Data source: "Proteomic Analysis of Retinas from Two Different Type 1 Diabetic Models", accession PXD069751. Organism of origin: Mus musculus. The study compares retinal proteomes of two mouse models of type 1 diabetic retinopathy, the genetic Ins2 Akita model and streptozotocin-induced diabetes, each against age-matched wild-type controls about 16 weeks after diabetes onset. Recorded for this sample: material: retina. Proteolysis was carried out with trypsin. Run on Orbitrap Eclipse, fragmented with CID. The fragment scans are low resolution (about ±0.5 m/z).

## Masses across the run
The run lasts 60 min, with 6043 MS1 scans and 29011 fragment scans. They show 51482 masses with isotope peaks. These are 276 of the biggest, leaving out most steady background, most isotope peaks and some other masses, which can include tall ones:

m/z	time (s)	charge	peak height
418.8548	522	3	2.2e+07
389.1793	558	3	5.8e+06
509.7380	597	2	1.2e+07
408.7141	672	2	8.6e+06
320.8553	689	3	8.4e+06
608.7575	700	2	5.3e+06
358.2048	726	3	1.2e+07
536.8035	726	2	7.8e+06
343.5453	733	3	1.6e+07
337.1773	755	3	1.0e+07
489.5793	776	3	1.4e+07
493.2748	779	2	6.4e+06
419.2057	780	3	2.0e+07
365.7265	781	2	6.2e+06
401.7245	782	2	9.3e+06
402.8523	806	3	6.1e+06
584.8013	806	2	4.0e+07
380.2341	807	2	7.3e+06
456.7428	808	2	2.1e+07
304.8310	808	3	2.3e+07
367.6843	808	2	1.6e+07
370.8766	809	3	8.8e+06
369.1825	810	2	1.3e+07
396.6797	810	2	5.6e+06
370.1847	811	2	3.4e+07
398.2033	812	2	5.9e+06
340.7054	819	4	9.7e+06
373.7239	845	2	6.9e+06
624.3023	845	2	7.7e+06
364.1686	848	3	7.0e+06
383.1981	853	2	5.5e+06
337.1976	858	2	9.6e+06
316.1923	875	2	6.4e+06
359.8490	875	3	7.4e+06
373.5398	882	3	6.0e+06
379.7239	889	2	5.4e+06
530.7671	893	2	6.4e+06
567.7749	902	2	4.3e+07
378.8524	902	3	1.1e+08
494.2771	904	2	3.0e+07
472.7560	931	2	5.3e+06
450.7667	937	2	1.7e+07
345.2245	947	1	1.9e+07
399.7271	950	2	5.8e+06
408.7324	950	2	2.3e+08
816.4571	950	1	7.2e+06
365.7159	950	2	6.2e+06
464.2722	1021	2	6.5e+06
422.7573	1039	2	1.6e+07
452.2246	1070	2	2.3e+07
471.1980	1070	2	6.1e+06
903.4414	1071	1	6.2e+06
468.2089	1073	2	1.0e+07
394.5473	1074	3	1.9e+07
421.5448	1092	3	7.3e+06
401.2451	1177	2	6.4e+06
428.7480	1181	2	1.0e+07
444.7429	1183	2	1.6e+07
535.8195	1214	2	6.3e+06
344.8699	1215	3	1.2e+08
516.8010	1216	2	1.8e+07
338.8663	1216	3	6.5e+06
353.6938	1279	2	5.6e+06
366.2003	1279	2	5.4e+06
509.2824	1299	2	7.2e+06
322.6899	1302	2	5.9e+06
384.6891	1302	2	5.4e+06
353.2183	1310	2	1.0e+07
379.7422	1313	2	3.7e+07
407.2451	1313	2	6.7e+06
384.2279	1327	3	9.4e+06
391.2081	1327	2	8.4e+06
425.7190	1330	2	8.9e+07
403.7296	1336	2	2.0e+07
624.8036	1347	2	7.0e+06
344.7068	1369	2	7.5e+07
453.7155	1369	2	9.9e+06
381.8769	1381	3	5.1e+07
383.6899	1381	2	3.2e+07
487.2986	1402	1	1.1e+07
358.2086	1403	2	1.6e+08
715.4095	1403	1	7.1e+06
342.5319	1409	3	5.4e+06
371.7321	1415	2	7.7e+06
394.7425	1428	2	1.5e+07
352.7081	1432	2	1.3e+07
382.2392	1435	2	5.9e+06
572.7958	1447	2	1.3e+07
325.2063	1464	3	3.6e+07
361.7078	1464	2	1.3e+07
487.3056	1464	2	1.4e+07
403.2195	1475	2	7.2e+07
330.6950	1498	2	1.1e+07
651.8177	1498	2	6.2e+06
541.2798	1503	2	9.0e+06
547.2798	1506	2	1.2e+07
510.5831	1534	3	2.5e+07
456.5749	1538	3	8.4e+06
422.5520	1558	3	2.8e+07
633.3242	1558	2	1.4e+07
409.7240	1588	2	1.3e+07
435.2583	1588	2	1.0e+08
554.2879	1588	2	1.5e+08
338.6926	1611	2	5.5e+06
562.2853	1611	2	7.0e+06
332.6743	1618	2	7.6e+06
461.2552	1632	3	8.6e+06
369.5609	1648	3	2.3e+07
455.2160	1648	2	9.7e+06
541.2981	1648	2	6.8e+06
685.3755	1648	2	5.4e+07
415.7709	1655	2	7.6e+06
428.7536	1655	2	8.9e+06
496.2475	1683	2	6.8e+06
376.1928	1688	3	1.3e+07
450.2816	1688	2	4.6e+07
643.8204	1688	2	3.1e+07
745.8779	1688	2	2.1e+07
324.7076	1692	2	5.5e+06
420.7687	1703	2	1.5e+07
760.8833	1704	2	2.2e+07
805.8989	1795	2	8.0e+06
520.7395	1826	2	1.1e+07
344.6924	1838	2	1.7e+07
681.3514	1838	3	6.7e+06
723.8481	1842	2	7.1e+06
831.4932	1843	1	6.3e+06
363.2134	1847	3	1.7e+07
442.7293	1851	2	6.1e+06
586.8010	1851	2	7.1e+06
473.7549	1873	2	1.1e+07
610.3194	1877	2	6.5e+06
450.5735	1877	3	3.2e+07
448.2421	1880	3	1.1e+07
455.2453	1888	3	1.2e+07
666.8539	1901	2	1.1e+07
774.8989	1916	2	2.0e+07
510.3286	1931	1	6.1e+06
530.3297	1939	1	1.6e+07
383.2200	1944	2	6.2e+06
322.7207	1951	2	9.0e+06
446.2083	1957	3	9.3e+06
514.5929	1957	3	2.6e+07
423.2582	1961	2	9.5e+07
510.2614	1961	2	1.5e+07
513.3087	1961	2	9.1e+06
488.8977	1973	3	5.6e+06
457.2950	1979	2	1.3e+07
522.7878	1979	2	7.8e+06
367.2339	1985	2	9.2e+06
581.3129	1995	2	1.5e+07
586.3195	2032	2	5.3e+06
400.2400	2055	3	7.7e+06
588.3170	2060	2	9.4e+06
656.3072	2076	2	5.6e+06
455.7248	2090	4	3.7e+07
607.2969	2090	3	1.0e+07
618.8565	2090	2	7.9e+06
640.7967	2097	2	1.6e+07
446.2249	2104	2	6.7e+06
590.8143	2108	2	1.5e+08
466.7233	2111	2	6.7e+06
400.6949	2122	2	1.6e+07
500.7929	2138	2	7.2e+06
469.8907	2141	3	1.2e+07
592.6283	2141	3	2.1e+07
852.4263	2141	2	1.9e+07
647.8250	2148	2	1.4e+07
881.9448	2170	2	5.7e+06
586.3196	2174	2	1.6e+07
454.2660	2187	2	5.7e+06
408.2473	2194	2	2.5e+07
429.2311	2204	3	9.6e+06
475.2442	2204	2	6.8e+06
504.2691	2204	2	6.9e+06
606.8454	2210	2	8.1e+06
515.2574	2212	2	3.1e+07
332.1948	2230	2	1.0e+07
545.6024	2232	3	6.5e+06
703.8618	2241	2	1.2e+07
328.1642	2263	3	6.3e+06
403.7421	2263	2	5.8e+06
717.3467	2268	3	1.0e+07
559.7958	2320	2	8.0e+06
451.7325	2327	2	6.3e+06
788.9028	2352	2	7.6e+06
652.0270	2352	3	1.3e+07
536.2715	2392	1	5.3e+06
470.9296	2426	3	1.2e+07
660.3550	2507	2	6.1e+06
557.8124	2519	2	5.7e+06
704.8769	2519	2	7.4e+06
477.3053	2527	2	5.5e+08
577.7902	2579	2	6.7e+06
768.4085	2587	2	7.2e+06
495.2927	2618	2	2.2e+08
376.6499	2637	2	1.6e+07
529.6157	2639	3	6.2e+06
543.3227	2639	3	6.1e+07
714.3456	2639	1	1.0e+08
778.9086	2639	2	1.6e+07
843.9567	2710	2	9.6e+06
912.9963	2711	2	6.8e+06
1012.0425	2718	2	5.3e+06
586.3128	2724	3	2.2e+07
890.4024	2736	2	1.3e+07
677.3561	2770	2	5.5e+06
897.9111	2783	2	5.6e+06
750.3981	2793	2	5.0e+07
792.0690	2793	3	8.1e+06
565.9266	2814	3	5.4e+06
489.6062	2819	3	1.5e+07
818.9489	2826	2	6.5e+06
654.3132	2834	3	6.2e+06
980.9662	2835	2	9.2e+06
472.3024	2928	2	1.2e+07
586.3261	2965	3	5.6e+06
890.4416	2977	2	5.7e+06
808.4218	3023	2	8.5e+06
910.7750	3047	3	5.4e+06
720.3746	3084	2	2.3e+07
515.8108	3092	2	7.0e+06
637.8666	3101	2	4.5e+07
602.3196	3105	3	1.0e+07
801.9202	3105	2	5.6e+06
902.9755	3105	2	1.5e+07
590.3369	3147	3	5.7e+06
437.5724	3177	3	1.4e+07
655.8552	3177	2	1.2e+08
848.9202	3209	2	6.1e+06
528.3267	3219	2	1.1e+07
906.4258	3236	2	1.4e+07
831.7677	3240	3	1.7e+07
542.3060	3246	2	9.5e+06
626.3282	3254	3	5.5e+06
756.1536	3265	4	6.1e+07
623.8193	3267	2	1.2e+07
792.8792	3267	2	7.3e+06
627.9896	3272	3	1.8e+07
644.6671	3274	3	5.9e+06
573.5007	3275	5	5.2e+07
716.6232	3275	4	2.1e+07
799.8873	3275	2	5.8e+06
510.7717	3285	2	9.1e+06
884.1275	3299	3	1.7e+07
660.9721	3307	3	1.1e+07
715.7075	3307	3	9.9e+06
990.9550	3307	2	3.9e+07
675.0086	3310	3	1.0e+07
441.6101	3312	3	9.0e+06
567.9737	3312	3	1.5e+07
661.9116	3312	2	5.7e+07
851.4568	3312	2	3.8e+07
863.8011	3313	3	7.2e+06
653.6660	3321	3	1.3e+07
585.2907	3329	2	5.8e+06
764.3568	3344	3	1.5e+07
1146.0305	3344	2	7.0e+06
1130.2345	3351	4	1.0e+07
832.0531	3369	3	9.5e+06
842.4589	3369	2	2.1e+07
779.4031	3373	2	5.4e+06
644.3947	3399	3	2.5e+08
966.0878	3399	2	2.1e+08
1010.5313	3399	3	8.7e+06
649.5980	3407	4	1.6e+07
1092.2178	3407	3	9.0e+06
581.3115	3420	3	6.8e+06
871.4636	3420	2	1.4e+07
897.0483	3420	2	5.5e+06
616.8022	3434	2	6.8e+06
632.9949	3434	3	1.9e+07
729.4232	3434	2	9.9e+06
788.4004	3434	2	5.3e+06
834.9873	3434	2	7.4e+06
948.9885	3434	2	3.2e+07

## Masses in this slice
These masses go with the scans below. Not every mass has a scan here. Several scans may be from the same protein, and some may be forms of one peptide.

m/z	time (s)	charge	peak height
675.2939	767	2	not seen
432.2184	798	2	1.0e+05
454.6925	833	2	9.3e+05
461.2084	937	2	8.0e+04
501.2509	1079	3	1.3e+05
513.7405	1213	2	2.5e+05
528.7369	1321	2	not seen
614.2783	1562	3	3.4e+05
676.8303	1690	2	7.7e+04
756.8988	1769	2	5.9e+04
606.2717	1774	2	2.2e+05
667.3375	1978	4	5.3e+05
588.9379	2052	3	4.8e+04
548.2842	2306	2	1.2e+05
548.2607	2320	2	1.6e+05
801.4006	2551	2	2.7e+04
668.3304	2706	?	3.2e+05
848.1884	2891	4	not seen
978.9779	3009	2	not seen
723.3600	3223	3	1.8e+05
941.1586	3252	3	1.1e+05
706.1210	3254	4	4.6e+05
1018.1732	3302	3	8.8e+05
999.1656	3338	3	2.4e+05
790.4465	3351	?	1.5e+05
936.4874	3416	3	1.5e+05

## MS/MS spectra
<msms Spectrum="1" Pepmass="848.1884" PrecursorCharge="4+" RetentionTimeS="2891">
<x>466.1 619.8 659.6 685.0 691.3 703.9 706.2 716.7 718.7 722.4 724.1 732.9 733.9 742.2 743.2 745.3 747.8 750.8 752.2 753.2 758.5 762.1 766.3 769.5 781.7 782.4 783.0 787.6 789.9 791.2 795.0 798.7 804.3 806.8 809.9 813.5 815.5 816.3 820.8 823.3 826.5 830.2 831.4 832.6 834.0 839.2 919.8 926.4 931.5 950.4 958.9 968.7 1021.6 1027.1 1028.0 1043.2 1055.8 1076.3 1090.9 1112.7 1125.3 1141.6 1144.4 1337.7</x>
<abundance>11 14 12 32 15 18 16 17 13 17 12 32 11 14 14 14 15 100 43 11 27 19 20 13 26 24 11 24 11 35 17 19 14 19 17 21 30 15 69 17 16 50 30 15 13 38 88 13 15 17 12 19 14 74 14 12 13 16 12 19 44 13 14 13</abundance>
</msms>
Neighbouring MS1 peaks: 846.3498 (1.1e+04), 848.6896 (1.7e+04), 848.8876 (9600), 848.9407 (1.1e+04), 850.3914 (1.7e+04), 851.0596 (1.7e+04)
Ranked matches:
1. VTGTQFPEAPLPVPCNPNDVSHGYVTVKPGIR, probability 60%
2. anything else, probability 40%
Source protein: Bifunctional epoxide hydrolase 2 (Ephx2, P34914), if the peptide is right
Explained peaks:
1027.1: y19 2+
685.0: y19 3+
1125.3: y21 2+
750.8: y21 3+
820.8: y23 3+
919.8: y26 3+
968.7: y27 3+
931.5: b9
1141.6: b11
1337.7: b13
826.5: b16 2+

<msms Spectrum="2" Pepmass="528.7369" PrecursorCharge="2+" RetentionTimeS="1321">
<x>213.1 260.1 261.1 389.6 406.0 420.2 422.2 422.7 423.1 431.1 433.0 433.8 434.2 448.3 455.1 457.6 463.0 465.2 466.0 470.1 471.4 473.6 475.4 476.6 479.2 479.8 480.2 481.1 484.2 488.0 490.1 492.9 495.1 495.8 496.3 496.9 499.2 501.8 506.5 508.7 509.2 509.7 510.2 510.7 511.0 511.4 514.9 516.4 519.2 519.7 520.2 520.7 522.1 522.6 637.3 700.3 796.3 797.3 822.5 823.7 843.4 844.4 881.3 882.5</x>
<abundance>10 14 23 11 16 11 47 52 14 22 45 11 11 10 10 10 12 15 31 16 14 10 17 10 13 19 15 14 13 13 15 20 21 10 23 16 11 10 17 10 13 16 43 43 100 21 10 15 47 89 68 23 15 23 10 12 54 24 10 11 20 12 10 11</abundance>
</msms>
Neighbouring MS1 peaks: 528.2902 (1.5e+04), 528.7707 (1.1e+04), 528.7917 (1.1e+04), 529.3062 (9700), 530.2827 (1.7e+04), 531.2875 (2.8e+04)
Ranked matches:
1. LFSQDECSK, probability 25%
2. anything else, probability 75%
Source protein: RNA demethylase ALKBH5 (Alkbh5, Q3TSG4), if the peptide is right
Explained peaks:
466.0: y4
796.3: y7
261.1: b2
519.7: p-H2O 2+
797.3: y7 isotope

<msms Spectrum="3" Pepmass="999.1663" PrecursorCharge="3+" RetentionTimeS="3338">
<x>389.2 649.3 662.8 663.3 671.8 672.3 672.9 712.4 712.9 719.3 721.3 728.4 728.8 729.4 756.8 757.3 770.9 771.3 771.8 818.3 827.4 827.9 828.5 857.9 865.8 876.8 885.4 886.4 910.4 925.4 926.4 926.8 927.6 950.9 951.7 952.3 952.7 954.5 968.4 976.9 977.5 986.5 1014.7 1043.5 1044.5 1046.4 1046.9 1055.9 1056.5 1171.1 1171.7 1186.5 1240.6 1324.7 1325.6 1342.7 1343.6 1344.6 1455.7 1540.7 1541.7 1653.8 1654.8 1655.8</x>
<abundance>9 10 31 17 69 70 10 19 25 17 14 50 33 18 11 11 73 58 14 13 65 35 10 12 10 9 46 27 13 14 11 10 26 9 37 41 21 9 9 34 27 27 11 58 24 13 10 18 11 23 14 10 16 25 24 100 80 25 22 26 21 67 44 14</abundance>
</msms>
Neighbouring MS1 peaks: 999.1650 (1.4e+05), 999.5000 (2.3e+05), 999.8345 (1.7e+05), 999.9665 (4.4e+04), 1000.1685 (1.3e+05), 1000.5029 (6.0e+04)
Ranked matches:
1. SLGPLGGGGQTWEGSGVLPCVGTPAEQALEK, probability 90%
Source protein: Retinol-binding protein 3 (Rbp3, P49194)
Explained peaks:
389.2: y3
885.4: y8
986.5: y9
1043.5: y10
1342.7: y13
672.3: y13 2+
1455.7: y14
728.4: y14 2+
925.4: b11
1240.6: b13
649.3: b14 2+
721.3: b16 2+
1540.7: b17
770.9: b17 2+
1653.8: b18
827.4: b18 2+
927.6: b20 2+
976.9: b21 2+
1055.9: b23 2+
1324.7: y13-H2O
712.4: b16-H2O 2+
818.3: b18-H2O 2+
886.4: y8 isotope
1044.5: y10 isotope
1343.6: y13 isotope
1541.7: b17 isotope
1654.8: b18 isotope

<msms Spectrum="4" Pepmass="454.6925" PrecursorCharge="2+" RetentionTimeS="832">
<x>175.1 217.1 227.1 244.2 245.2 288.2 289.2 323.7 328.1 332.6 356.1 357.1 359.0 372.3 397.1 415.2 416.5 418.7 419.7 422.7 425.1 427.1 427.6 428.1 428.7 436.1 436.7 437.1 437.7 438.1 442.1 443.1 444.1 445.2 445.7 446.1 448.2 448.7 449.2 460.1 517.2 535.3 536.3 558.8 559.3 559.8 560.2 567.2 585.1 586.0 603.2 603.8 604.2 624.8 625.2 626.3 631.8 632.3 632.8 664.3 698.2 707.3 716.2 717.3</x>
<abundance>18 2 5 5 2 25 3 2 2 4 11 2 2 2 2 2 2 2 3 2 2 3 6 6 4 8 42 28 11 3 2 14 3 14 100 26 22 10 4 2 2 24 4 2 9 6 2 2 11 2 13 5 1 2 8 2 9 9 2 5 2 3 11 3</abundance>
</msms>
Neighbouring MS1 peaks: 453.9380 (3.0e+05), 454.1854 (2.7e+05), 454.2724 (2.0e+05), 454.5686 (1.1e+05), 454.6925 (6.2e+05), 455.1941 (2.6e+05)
Ranked matches:
1. EDESC[Carbamidomethyl]LR, probability 99%
Source protein: Phosducin (Pdc, Q9QW08)
Explained peaks:
175.1: y1
288.2: y2
448.2: y3
535.3: y4
664.3: y5
332.6: y5 2+
227.1: b2-H2O
356.1: b3-H2O
443.1: b4-H2O
603.2: b5-H2O
716.2: b6-H2O
217.1: a2
445.7: p-H2O 2+
357.1: b3-H2O isotope
444.1: b4-H2O isotope
536.3: y4 isotope
717.3: b6-H2O isotope

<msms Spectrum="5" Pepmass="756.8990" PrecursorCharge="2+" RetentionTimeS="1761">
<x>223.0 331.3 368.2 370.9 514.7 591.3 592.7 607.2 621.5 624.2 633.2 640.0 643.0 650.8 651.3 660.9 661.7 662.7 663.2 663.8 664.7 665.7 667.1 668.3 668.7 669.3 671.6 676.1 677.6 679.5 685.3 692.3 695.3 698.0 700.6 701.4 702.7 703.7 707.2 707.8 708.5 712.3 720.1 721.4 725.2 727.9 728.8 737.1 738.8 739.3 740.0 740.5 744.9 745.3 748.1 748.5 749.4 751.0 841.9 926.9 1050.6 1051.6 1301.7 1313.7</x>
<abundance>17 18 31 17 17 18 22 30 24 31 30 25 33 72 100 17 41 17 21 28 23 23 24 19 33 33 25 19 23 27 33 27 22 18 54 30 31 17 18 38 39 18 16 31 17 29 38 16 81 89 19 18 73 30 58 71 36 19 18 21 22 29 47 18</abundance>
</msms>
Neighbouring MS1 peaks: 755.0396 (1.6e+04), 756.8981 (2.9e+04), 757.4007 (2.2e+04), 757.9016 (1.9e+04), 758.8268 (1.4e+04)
Ranked matches:
1. LVSYSTNGTTSALAK, probability 98%
Source protein: NAD(+) hydrolase SARM1 (Sarm1, Q6PDS3)
Explained peaks:
331.3: y3
748.5: y8
1050.6: y11
607.2: y12 2+
650.8: y13 2+
700.6: y14 2+
651.3: b6
633.2: b6-H2O
748.1: p-H2O 2+
749.4: y8 isotope

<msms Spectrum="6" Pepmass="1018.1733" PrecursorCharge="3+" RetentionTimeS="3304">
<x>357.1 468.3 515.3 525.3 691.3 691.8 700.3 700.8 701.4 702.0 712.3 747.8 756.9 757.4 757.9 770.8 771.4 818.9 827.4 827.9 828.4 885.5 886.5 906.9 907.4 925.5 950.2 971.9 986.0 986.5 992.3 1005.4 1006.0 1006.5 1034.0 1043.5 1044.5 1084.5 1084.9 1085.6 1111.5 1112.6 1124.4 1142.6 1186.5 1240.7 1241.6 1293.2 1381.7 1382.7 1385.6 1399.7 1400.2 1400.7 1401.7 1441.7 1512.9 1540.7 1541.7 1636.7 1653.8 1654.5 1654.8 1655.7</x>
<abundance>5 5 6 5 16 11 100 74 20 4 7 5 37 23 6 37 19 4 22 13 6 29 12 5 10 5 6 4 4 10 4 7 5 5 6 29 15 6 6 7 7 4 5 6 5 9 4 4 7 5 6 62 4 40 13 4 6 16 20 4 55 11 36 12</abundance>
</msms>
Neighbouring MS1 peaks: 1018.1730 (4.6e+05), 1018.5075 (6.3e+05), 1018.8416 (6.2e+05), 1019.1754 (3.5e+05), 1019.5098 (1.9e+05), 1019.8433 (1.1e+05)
Relative to scan 3, the neutral mass is about 57.02 Da heavier. Shared peaks include scan 3's b13, b17, b17 2+, b18, b18 2+, y8, y9 and y10. Shifted by that mass, divided by the ion's charge: scan 3's b21 2+ to 1005.4, b23 2+ to 1084.5, y13 to 1399.7, y13 2+ to 700.8, y14 to 1512.9.
Ranked matches:
1. SLGPLGGGGQTWEGSGVLPC[Carbamidomethyl]VGTPAEQALEK, probability 90%
Source protein: Retinol-binding protein 3 (Rbp3, P49194)
Explained peaks:
885.5: y8
986.5: y9
1043.5: y10
1142.6: y11
1399.7: y13
700.8: y13 2+
1512.9: y14
756.9: y14 2+
906.9: y18 2+
971.9: y19 2+
1293.2: y26 2+
468.3: b5
525.3: b6
925.5: b11
1111.5: b12
1240.7: b13
1441.7: b16
1540.7: b17
770.8: b17 2+
1653.8: b18
827.4: b18 2+
1005.4: b21 2+
1034.0: b22 2+
1084.5: b23 2+
1381.7: y13-H2O
712.3: b16-H2O 2+
1636.7: b18-NH3
886.5: y8 isotope
1044.5: y10 isotope
1112.6: b12 isotope
1241.6: b13 isotope

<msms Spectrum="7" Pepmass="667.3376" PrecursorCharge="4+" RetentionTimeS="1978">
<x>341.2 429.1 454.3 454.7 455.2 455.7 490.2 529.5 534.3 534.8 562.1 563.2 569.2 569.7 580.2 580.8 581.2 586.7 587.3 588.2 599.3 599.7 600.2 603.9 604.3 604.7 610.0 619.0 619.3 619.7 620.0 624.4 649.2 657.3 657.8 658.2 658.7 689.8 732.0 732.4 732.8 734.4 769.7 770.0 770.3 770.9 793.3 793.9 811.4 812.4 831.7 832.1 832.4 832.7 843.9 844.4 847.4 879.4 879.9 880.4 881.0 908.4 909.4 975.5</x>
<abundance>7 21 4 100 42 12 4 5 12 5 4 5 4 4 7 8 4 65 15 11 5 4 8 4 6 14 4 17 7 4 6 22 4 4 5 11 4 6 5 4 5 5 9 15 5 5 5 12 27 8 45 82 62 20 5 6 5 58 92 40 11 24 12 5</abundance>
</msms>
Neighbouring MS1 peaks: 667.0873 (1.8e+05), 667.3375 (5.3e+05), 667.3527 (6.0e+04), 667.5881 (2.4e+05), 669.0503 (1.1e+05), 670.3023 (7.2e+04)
Ranked matches:
1. TAWLQGGLAHKPAPEEAPPDEEPPK as its M+1 isotope, probability 90%
Source protein: Rod outer segment membrane protein 1 (Rom1, P32958)
Explained peaks:
599.3: y5
811.4: y7
908.4: y8
454.7: y8 2+
832.1: y23 3+
600.2: b5
657.3: b6
843.9: b16 2+
879.9: b17 2+
586.7: b17 3+
793.3: y7-H2O
770.0: y22 3+ or b22-H2O 3+
812.4: y7 isotope
909.4: y8 isotope

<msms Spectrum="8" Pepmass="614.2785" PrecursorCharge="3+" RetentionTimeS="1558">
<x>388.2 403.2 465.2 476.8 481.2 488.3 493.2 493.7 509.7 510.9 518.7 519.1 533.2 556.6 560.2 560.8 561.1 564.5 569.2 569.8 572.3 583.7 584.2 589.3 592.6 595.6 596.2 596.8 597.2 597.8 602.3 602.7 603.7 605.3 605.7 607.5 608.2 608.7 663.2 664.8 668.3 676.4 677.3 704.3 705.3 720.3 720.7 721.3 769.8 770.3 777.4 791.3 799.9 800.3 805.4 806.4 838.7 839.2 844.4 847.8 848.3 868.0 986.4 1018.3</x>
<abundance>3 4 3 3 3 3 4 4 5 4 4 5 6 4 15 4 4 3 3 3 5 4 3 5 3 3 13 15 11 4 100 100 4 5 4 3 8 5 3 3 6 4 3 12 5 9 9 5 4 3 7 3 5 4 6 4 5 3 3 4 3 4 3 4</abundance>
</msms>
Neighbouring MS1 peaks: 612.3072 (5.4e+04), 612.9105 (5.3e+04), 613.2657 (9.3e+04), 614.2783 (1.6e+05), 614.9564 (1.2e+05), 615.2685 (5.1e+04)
Ranked matches:
1. EIYSHMTCATDTQNVK, probability 90%
Source protein: Guanine nucleotide-binding protein G(t) subunit alpha-1 (Gnat1, P20612) (or a close relative)
Explained peaks:
488.3: y4
589.3: y5
704.3: y6
805.4: y7
493.2: b4
560.2: b10-H2O 2+
602.3: a5
705.3: y6 isotope
806.4: y7 isotope

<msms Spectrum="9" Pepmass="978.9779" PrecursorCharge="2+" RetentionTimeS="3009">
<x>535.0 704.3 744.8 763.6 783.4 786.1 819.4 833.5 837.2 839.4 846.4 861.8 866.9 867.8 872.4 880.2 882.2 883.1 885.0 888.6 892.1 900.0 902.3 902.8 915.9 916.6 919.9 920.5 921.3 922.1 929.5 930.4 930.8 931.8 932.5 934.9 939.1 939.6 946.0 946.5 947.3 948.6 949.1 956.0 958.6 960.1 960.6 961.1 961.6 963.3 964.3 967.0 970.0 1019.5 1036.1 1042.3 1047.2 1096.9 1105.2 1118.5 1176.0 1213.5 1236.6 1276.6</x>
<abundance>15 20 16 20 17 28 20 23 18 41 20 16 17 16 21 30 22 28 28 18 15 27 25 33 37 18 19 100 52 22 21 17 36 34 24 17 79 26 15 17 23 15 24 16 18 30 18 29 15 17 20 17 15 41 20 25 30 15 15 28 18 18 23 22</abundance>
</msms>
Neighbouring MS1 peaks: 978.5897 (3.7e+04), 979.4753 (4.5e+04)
Ranked matches:
1. LASMDYSAVVSEEDLVTK, probability 75%
2. anything else, probability 25%
Source protein: Retinol-binding protein 3 (Rbp3, P49194), if the peptide is right
Explained peaks:
704.3: y6
833.5: y7
920.5: y8
1019.5: y9
1118.5: y10
1276.6: y12
839.4: b8
970.0: p-H2O 2+
921.3: y8 isotope

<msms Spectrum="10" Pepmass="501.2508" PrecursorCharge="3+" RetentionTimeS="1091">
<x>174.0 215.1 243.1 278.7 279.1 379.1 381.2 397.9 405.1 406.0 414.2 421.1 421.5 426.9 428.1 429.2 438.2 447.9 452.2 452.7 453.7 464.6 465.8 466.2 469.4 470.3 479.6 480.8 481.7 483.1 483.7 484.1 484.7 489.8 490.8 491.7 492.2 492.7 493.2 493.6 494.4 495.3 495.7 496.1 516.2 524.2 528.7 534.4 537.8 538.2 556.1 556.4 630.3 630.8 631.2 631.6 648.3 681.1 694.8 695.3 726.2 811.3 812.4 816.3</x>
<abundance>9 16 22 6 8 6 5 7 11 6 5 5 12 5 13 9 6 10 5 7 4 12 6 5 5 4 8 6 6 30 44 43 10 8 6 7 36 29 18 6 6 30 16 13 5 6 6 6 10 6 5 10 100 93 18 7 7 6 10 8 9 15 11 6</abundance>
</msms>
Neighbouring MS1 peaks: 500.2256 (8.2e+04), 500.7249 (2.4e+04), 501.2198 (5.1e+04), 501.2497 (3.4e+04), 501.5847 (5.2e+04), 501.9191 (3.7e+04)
Ranked matches:
1. LESEDGDSIPPSKK, probability 90%
Source protein: Phosducin (Pdc, Q9QW08)
Explained peaks:
556.4: y5
630.3: y12 2+
694.8: y13 2+
243.1: b2
215.1: a2
464.6: y9 2+ or b9-H2O 2+
495.3: p-H2O 3+

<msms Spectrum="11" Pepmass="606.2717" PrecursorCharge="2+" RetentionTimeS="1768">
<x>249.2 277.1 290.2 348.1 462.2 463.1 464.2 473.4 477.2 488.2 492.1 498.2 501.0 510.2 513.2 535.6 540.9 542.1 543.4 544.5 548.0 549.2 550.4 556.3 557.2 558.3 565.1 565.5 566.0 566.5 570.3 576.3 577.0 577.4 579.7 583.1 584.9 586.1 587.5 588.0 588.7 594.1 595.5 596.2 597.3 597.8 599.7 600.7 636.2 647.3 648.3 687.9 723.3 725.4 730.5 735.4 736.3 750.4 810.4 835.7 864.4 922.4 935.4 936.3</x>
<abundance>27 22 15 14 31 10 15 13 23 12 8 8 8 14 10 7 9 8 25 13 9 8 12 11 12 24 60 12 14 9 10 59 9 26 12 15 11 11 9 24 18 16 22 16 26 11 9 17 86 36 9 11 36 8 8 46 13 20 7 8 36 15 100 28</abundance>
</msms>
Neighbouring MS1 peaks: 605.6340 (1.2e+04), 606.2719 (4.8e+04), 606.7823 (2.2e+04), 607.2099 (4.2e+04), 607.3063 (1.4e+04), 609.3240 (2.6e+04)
Ranked matches:
1. EFADLM[Oxidation]AQDR, probability 99%
Source protein: Transcription factor AP-2-epsilon (Tfap2e, Q6VUP9)
Explained peaks:
290.2: y2
636.2: y5
864.4: y7
935.4: y8
277.1: b2
348.1: b3
463.1: b4
576.3: b5
723.3: b6
922.4: b8
558.3: b5-H2O
249.2: a2
597.3: p-H2O 2+
936.3: y8 isotope

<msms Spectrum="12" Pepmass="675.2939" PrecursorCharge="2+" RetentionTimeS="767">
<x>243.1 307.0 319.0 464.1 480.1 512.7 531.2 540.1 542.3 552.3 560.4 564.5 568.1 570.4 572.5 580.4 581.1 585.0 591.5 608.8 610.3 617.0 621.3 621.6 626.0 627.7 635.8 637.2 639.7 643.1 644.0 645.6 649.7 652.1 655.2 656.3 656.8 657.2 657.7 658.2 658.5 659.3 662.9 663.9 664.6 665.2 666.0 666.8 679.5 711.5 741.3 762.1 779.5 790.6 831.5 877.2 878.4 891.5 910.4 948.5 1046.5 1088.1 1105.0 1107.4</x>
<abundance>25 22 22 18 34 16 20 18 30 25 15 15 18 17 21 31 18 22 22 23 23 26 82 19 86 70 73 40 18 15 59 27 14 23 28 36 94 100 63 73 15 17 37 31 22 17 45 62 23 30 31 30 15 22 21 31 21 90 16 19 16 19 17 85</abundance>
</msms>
Ranked matches:
1. IESEEDTNQER, probability 40%
2. anything else, probability 60%
Source protein: Golgi phosphoprotein 3-like (Golph3l, Q8R088), if the peptide is right
Explained peaks:
762.1: y6
891.5: y7
1107.4: y9
243.1: b2
1046.5: b9
666.0: p-H2O 2+

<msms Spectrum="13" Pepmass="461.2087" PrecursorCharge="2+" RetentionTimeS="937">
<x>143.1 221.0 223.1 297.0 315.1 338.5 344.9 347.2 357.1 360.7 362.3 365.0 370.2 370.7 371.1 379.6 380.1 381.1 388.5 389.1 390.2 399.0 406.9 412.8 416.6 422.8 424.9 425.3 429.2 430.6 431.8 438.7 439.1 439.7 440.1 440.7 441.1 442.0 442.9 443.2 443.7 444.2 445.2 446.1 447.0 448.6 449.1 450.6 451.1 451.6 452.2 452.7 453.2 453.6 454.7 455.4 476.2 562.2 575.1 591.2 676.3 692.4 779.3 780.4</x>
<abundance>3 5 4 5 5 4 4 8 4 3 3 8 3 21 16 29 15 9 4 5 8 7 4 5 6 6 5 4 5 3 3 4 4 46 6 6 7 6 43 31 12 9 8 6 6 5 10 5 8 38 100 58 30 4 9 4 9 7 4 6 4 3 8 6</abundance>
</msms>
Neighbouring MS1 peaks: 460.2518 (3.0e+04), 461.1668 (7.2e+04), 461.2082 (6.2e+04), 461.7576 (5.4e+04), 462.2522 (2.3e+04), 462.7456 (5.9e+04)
Ranked matches:
1. AASCLEGDR, probability 35%
2. anything else, probability 65%
Source protein: 6-phosphogluconolactonase (Pgls, Q9CQ60), if the peptide is right
Explained peaks:
347.2: y3
476.2: y4
692.4: y6
779.3: y7
143.1: b2
575.1: b6
315.1: b4-H2O
452.2: p-H2O 2+

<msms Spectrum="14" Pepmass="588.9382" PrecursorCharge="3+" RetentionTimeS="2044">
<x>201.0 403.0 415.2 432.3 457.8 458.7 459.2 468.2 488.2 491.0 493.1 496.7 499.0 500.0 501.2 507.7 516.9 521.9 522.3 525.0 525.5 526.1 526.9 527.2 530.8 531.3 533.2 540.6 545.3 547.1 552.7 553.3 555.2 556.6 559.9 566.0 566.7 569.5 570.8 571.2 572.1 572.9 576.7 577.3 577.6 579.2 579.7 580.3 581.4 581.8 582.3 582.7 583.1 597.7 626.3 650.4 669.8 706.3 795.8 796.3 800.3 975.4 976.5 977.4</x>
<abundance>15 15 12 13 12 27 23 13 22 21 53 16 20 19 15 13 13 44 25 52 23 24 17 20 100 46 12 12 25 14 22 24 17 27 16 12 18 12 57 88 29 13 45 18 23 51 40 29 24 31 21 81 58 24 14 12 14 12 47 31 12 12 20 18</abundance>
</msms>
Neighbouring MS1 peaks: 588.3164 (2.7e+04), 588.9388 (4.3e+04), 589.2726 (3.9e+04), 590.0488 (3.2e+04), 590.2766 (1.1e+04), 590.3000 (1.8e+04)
Ranked matches:
1. SSPCIHYFTGTPDPSR, probability 55%
2. anything else, probability 45%
Source protein: Secernin-1 (Scrn1, Q9CZC8), if the peptide is right
Explained peaks:
571.2: y5
570.8: y10 2+
531.3: y14 3+
488.2: b5
468.2: b8 2+
597.7: b11 2+
553.3: y5-H2O
795.8: b15 2+ or y14 2+
583.1: p-H2O 3+
572.1: y5 isotope

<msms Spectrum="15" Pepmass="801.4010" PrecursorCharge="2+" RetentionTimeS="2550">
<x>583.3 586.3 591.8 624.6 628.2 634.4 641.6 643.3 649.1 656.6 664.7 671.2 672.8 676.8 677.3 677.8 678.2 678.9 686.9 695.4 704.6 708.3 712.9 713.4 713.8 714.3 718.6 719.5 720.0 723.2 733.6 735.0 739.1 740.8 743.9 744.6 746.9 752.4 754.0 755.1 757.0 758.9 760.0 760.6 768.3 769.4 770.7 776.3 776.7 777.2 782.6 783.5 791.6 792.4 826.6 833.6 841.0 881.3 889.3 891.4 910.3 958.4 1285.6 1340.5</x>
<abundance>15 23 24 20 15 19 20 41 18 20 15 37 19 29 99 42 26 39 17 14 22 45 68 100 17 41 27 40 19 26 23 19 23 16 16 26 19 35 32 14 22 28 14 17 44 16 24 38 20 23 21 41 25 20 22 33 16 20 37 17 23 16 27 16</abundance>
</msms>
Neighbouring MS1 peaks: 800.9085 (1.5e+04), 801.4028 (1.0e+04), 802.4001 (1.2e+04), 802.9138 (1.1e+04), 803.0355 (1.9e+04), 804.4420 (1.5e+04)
Ranked matches:
1. NDSPCGTTIGPILASR, probability 80%
2. anything else, probability 20%
Source protein: Aspartyl aminopeptidase (Dnpep, Q9Z2W0), if the peptide is right
Explained peaks:
713.4: y7
826.6: y8
1285.6: y13
643.3: y13 2+
686.9: y14 2+
744.6: y15 2+
776.3: b8
889.3: b9
1340.5: b14
695.4: y7-H2O

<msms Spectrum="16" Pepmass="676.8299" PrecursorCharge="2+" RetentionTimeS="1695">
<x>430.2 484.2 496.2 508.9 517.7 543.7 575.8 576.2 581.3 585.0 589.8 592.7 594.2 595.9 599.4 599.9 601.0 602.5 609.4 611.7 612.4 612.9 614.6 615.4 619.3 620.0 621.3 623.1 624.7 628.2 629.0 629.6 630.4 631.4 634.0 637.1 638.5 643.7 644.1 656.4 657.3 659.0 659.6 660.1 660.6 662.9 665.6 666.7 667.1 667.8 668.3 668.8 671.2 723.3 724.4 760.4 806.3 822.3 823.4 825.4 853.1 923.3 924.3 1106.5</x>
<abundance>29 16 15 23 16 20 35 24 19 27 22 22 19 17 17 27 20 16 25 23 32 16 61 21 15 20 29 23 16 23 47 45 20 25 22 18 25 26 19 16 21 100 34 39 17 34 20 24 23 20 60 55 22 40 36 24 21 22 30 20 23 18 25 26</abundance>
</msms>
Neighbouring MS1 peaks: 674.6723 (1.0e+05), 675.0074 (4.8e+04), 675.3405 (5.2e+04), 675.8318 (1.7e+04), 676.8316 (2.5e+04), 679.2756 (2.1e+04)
Ranked matches:
1. VCVQTVESGAMTK, probability 40%
2. anything else, probability 60%
Source protein: Isocitrate dehydrogenase [NADP], mitochondrial (Idh2, P54071), if the peptide is right
Explained peaks:
594.2: y6
723.3: y7
822.3: y8
923.3: y9
575.8: y11 2+
430.2: b4
612.4: b6-H2O
668.8: p-NH3 2+

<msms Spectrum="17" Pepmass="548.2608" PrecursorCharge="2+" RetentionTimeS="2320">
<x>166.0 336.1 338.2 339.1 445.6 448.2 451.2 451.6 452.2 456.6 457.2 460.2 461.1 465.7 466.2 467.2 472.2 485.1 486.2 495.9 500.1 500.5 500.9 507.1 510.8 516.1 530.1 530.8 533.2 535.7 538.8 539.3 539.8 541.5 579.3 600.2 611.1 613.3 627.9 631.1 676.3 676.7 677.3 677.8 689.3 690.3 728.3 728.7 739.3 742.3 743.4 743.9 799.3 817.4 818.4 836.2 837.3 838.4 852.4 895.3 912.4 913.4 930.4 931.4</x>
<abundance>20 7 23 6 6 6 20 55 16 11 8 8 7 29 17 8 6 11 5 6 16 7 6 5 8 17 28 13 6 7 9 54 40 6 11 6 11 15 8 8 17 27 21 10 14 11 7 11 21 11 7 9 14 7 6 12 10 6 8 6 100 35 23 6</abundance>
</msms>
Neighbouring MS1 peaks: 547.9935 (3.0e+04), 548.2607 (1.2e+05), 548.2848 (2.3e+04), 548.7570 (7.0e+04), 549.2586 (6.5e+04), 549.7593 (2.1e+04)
Ranked matches:
1. ENLKDC[Carbamidomethyl]GLF, probability 99%
Source protein: Guanine nucleotide-binding protein G(t) subunit alpha-1 (Gnat1, P20612) (or a close relative)
Explained peaks:
166.0: y1
336.1: y3
611.1: y5
739.3: y6
852.4: y7
485.1: b4
600.2: b5
817.4: b7
930.4: b8
742.3: b6-H2O
799.3: b7-H2O
912.4: b8-H2O
539.3: p-H2O 2+
913.4: b8-H2O isotope
931.4: b8 isotope

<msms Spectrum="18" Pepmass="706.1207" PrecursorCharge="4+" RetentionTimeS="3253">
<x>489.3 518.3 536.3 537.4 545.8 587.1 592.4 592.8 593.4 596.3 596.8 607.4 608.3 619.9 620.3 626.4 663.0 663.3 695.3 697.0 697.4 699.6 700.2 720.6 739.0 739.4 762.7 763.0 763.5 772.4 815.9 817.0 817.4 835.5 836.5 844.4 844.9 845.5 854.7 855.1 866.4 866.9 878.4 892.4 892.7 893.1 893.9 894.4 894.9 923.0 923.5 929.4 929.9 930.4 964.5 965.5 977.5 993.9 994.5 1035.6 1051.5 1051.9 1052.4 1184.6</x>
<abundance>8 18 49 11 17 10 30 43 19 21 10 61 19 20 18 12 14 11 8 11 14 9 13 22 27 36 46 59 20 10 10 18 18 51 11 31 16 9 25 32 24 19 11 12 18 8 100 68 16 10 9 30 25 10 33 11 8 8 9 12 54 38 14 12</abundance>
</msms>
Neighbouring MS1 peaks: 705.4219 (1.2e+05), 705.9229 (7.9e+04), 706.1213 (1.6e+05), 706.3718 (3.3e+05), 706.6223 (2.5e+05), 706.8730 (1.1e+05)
Ranked matches:
1. YSADKDVVVLTSGHTGGVAEDIAYILK, probability 99%
Source protein: Retinol-binding protein 3 (Rbp3, P49194)
Explained peaks:
536.3: y4
607.4: y5
720.6: y6
835.5: y7
964.5: y8
1035.6: y9
772.4: y15 2+
866.4: y17 2+
923.0: y18 2+
878.4: b8
977.5: b9
489.3: b9 2+
545.8: b10 2+
844.4: b17 2+
893.9: b18 2+
929.4: b19 2+
994.5: b20 2+
1051.5: b21 2+
739.4: b22 3+
763.0: b23 3+
855.1: b25 3+
518.3: y4-H2O or y9 2+
815.9: y16 2+ or b16 2+
817.4: y7-H2O or b24 3+
537.4: y4 isotope
608.3: y5 isotope
836.5: y7 isotope
965.5: y8 isotope

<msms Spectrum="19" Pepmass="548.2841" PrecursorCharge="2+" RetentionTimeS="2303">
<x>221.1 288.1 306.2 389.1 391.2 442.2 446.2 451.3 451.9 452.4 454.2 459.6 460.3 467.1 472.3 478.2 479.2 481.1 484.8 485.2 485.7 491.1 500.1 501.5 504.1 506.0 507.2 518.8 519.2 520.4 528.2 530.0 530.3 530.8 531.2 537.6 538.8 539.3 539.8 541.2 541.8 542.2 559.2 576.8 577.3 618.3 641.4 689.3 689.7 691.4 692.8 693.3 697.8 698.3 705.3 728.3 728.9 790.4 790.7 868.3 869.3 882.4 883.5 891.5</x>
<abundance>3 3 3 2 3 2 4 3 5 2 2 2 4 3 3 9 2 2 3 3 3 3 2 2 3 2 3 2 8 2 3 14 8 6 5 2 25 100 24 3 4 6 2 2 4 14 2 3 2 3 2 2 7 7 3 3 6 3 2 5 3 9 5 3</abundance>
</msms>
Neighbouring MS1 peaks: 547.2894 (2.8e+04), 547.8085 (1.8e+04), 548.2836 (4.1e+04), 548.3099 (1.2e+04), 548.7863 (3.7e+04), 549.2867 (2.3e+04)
Ranked matches:
1. GFTTAVQCLR, probability 99%
Source protein: 1-acyl-sn-glycerol-3-phosphate acyltransferase gamma (Agpat3, Q9D517)
Explained peaks:
391.2: y3
519.2: y4
618.3: y5
689.3: y6
891.5: y8
306.2: b3
478.2: b5
577.3: b6
705.3: b7
389.1: b4-H2O
460.3: b5-H2O
559.2: b6-H2O
539.3: p-H2O 2+
479.2: b5 isotope

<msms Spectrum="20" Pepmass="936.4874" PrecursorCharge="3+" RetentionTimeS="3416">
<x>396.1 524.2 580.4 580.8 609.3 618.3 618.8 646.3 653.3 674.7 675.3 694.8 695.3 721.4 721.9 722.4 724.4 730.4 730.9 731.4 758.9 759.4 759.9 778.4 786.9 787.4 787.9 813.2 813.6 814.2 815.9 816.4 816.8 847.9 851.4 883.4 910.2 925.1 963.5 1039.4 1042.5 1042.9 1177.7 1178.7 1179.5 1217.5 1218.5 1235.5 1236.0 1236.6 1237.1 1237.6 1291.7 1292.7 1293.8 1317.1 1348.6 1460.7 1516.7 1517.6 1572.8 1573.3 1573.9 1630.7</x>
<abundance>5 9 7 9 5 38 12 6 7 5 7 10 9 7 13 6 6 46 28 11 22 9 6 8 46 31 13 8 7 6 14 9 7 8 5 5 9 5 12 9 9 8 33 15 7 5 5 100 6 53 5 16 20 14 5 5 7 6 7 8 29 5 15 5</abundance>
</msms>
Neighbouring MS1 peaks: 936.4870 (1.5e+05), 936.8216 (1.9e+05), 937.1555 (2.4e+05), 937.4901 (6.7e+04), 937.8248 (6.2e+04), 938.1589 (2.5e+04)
Ranked matches:
1. LPIPDSQVLTINPALPVEDAAEDYAR, probability 90%
Source protein: 6-phosphogluconolactonase (Pgls, Q9CQ60)
Explained peaks:
524.2: y4
653.3: y5
724.4: y6
910.2: y8
1039.4: y9
1235.5: y11
618.3: y11 2+
1348.6: y12
674.7: y12 2+
1516.7: y14
758.9: y14 2+
1630.7: y15
815.9: y15 2+
963.5: b9
1177.7: b11
1291.7: b12
694.8: b13 2+
730.4: b14 2+
1572.8: b15
786.9: b15 2+
1042.5: b20 2+
1317.1: b25 2+
1217.5: y11-H2O
721.4: b14-H2O 2+
1178.7: b11 isotope
1292.7: b12 isotope
1517.6: y14 isotope

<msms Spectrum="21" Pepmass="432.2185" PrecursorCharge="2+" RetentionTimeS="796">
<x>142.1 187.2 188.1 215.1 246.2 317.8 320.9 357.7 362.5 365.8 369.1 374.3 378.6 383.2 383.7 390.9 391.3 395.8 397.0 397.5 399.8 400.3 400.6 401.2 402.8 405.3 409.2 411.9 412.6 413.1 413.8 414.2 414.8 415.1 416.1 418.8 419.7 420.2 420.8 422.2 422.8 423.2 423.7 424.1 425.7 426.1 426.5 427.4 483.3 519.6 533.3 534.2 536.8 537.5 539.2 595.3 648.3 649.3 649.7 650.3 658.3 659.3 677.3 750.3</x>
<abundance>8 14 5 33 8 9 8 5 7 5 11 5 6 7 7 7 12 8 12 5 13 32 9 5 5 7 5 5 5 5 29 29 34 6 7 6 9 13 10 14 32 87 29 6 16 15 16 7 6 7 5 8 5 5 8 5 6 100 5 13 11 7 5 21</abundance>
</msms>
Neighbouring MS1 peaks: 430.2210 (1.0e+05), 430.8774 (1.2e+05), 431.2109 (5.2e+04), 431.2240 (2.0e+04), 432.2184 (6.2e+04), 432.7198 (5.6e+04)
Ranked matches: unassigned

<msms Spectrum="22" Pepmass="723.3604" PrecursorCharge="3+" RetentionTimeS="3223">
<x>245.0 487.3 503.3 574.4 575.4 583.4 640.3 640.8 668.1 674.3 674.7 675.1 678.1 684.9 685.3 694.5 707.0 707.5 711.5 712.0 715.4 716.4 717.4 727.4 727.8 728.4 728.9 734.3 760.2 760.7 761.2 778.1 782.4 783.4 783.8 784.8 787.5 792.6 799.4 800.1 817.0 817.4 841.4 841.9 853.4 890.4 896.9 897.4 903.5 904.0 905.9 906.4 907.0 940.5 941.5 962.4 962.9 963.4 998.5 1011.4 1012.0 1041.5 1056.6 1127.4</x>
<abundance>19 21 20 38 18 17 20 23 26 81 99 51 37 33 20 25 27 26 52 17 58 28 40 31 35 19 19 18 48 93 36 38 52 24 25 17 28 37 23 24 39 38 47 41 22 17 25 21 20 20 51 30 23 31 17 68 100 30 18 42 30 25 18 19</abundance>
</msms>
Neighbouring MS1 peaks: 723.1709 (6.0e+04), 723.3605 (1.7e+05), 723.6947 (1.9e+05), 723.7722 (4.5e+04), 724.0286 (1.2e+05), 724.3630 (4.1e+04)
Ranked matches:
1. FPLEDIPADETSAAQWLHK, probability 99%
Source protein: 1-acyl-sn-glycerol-3-phosphate acyltransferase gamma (Agpat3, Q9D517)
Explained peaks:
583.4: y4
711.5: y5
782.4: y6
853.4: y7
940.5: y8
1041.5: y9
727.8: y13 2+
783.8: y14 2+
841.4: y15 2+
905.9: y16 2+
962.9: y17 2+
674.7: y18 3+
245.0: b2
487.3: b4
715.4: b6
998.5: b9
1127.4: b10
1012.0: b18 2+
684.9: b13-H2O 2+
717.4: p-H2O 3+
716.4: b6 isotope
783.4: y6 isotope
941.5: y8 isotope

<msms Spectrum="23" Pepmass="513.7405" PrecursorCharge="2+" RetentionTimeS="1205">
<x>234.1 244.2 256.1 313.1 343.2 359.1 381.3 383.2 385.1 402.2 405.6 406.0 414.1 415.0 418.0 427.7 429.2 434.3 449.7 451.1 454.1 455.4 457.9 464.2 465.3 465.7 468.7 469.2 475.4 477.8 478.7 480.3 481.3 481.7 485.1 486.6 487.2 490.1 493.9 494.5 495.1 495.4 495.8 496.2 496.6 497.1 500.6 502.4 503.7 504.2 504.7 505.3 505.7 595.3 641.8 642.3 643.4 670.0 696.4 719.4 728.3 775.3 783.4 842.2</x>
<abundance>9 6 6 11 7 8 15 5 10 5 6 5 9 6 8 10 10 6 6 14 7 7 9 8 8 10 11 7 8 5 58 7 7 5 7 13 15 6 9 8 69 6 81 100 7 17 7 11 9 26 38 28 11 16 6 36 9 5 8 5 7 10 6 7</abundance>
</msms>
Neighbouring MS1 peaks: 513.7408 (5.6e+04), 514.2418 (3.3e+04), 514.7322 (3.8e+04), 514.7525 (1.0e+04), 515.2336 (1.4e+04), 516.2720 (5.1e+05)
Ranked matches:
1. ENSTVDFSK, probability 90%
Source protein: Sodium-driven chloride bicarbonate exchanger (Slc4a10, Q5DTL9) (or a close relative)
Explained peaks:
234.1: y2
381.3: y3
496.2: y4
595.3: y5
696.4: y6
783.4: y7
244.2: b2
313.1: b3-H2O
414.1: b4-H2O
775.3: b7-H2O
504.7: p-H2O 2+

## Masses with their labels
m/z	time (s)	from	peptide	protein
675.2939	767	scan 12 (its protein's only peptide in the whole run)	IESEEDTNQER (only a guess)	Golph3l, if the peptide is right (rests on one peptide)
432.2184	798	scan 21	not assigned	-
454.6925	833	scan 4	EDESC[Carbamidomethyl]LR	Pdc
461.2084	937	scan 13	AASCLEGDR (only a guess)	Pgls, if the peptide is right
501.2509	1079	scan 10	LESEDGDSIPPSKK	Pdc
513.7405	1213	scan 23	ENSTVDFSK	Slc4a10 (or a close relative)
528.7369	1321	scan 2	LFSQDECSK (only a guess)	Alkbh5, if the peptide is right
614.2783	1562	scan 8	EIYSHMTCATDTQNVK	Gnat1 (or a close relative)
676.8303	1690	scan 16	VCVQTVESGAMTK (only a guess)	Idh2, if the peptide is right
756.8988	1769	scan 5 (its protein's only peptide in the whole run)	LVSYSTNGTTSALAK	Sarm1 (rests on one peptide)
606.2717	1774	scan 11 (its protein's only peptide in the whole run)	EFADLM[Oxidation]AQDR	Tfap2e (rests on one peptide)
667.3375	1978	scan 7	TAWLQGGLAHKPAPEEAPPDEEPPK as its M+1 isotope	Rom1
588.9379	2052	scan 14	SSPCIHYFTGTPDPSR (uncertain)	Scrn1, if the peptide is right
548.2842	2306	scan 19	GFTTAVQCLR	Agpat3
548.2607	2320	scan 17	ENLKDC[Carbamidomethyl]GLF	Gnat1 (or a close relative)
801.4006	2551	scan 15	NDSPCGTTIGPILASR (uncertain)	Dnpep, if the peptide is right
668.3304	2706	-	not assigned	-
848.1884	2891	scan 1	VTGTQFPEAPLPVPCNPNDVSHGYVTVKPGIR (uncertain)	Ephx2, if the peptide is right
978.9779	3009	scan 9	LASMDYSAVVSEEDLVTK (uncertain)	Rbp3, if the peptide is right
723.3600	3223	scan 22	FPLEDIPADETSAAQWLHK	Agpat3
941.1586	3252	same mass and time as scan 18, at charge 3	YSADKDVVVLTSGHTGGVAEDIAYILK	Rbp3
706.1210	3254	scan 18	YSADKDVVVLTSGHTGGVAEDIAYILK	Rbp3
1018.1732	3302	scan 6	SLGPLGGGGQTWEGSGVLPC[Carbamidomethyl]VGTPAEQALEK	Rbp3
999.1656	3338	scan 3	SLGPLGGGGQTWEGSGVLPCVGTPAEQALEK	Rbp3
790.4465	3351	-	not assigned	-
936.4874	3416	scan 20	LPIPDSQVLTINPALPVEDAAEDYAR	Pgls

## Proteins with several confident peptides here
- Scans 3, 6 and 18: 2 peptides of Retinol-binding protein 3 (Rbp3, P49194). These scans cover residues 221-247 and 285-315 of its 1234 residues. Scan 9 may belong here too.
- Scans 4 and 10: 2 peptides of Phosducin (Pdc, Q9QW08). These scans cover residues 34-47 and 83-89 of its 244 residues.
- Scans 8 and 17: 2 peptides of Guanine nucleotide-binding protein G(t) subunit alpha-1 (Gnat1, P20612). These scans cover residues 314-329 and 342-350 of its 350 residues. Each could also come from a close relative.
- Scans 19 and 22: 2 peptides of 1-acyl-sn-glycerol-3-phosphate acyltransferase gamma (Agpat3, Q9D517). These scans cover residues 210-219 and 258-276 of its 376 residues.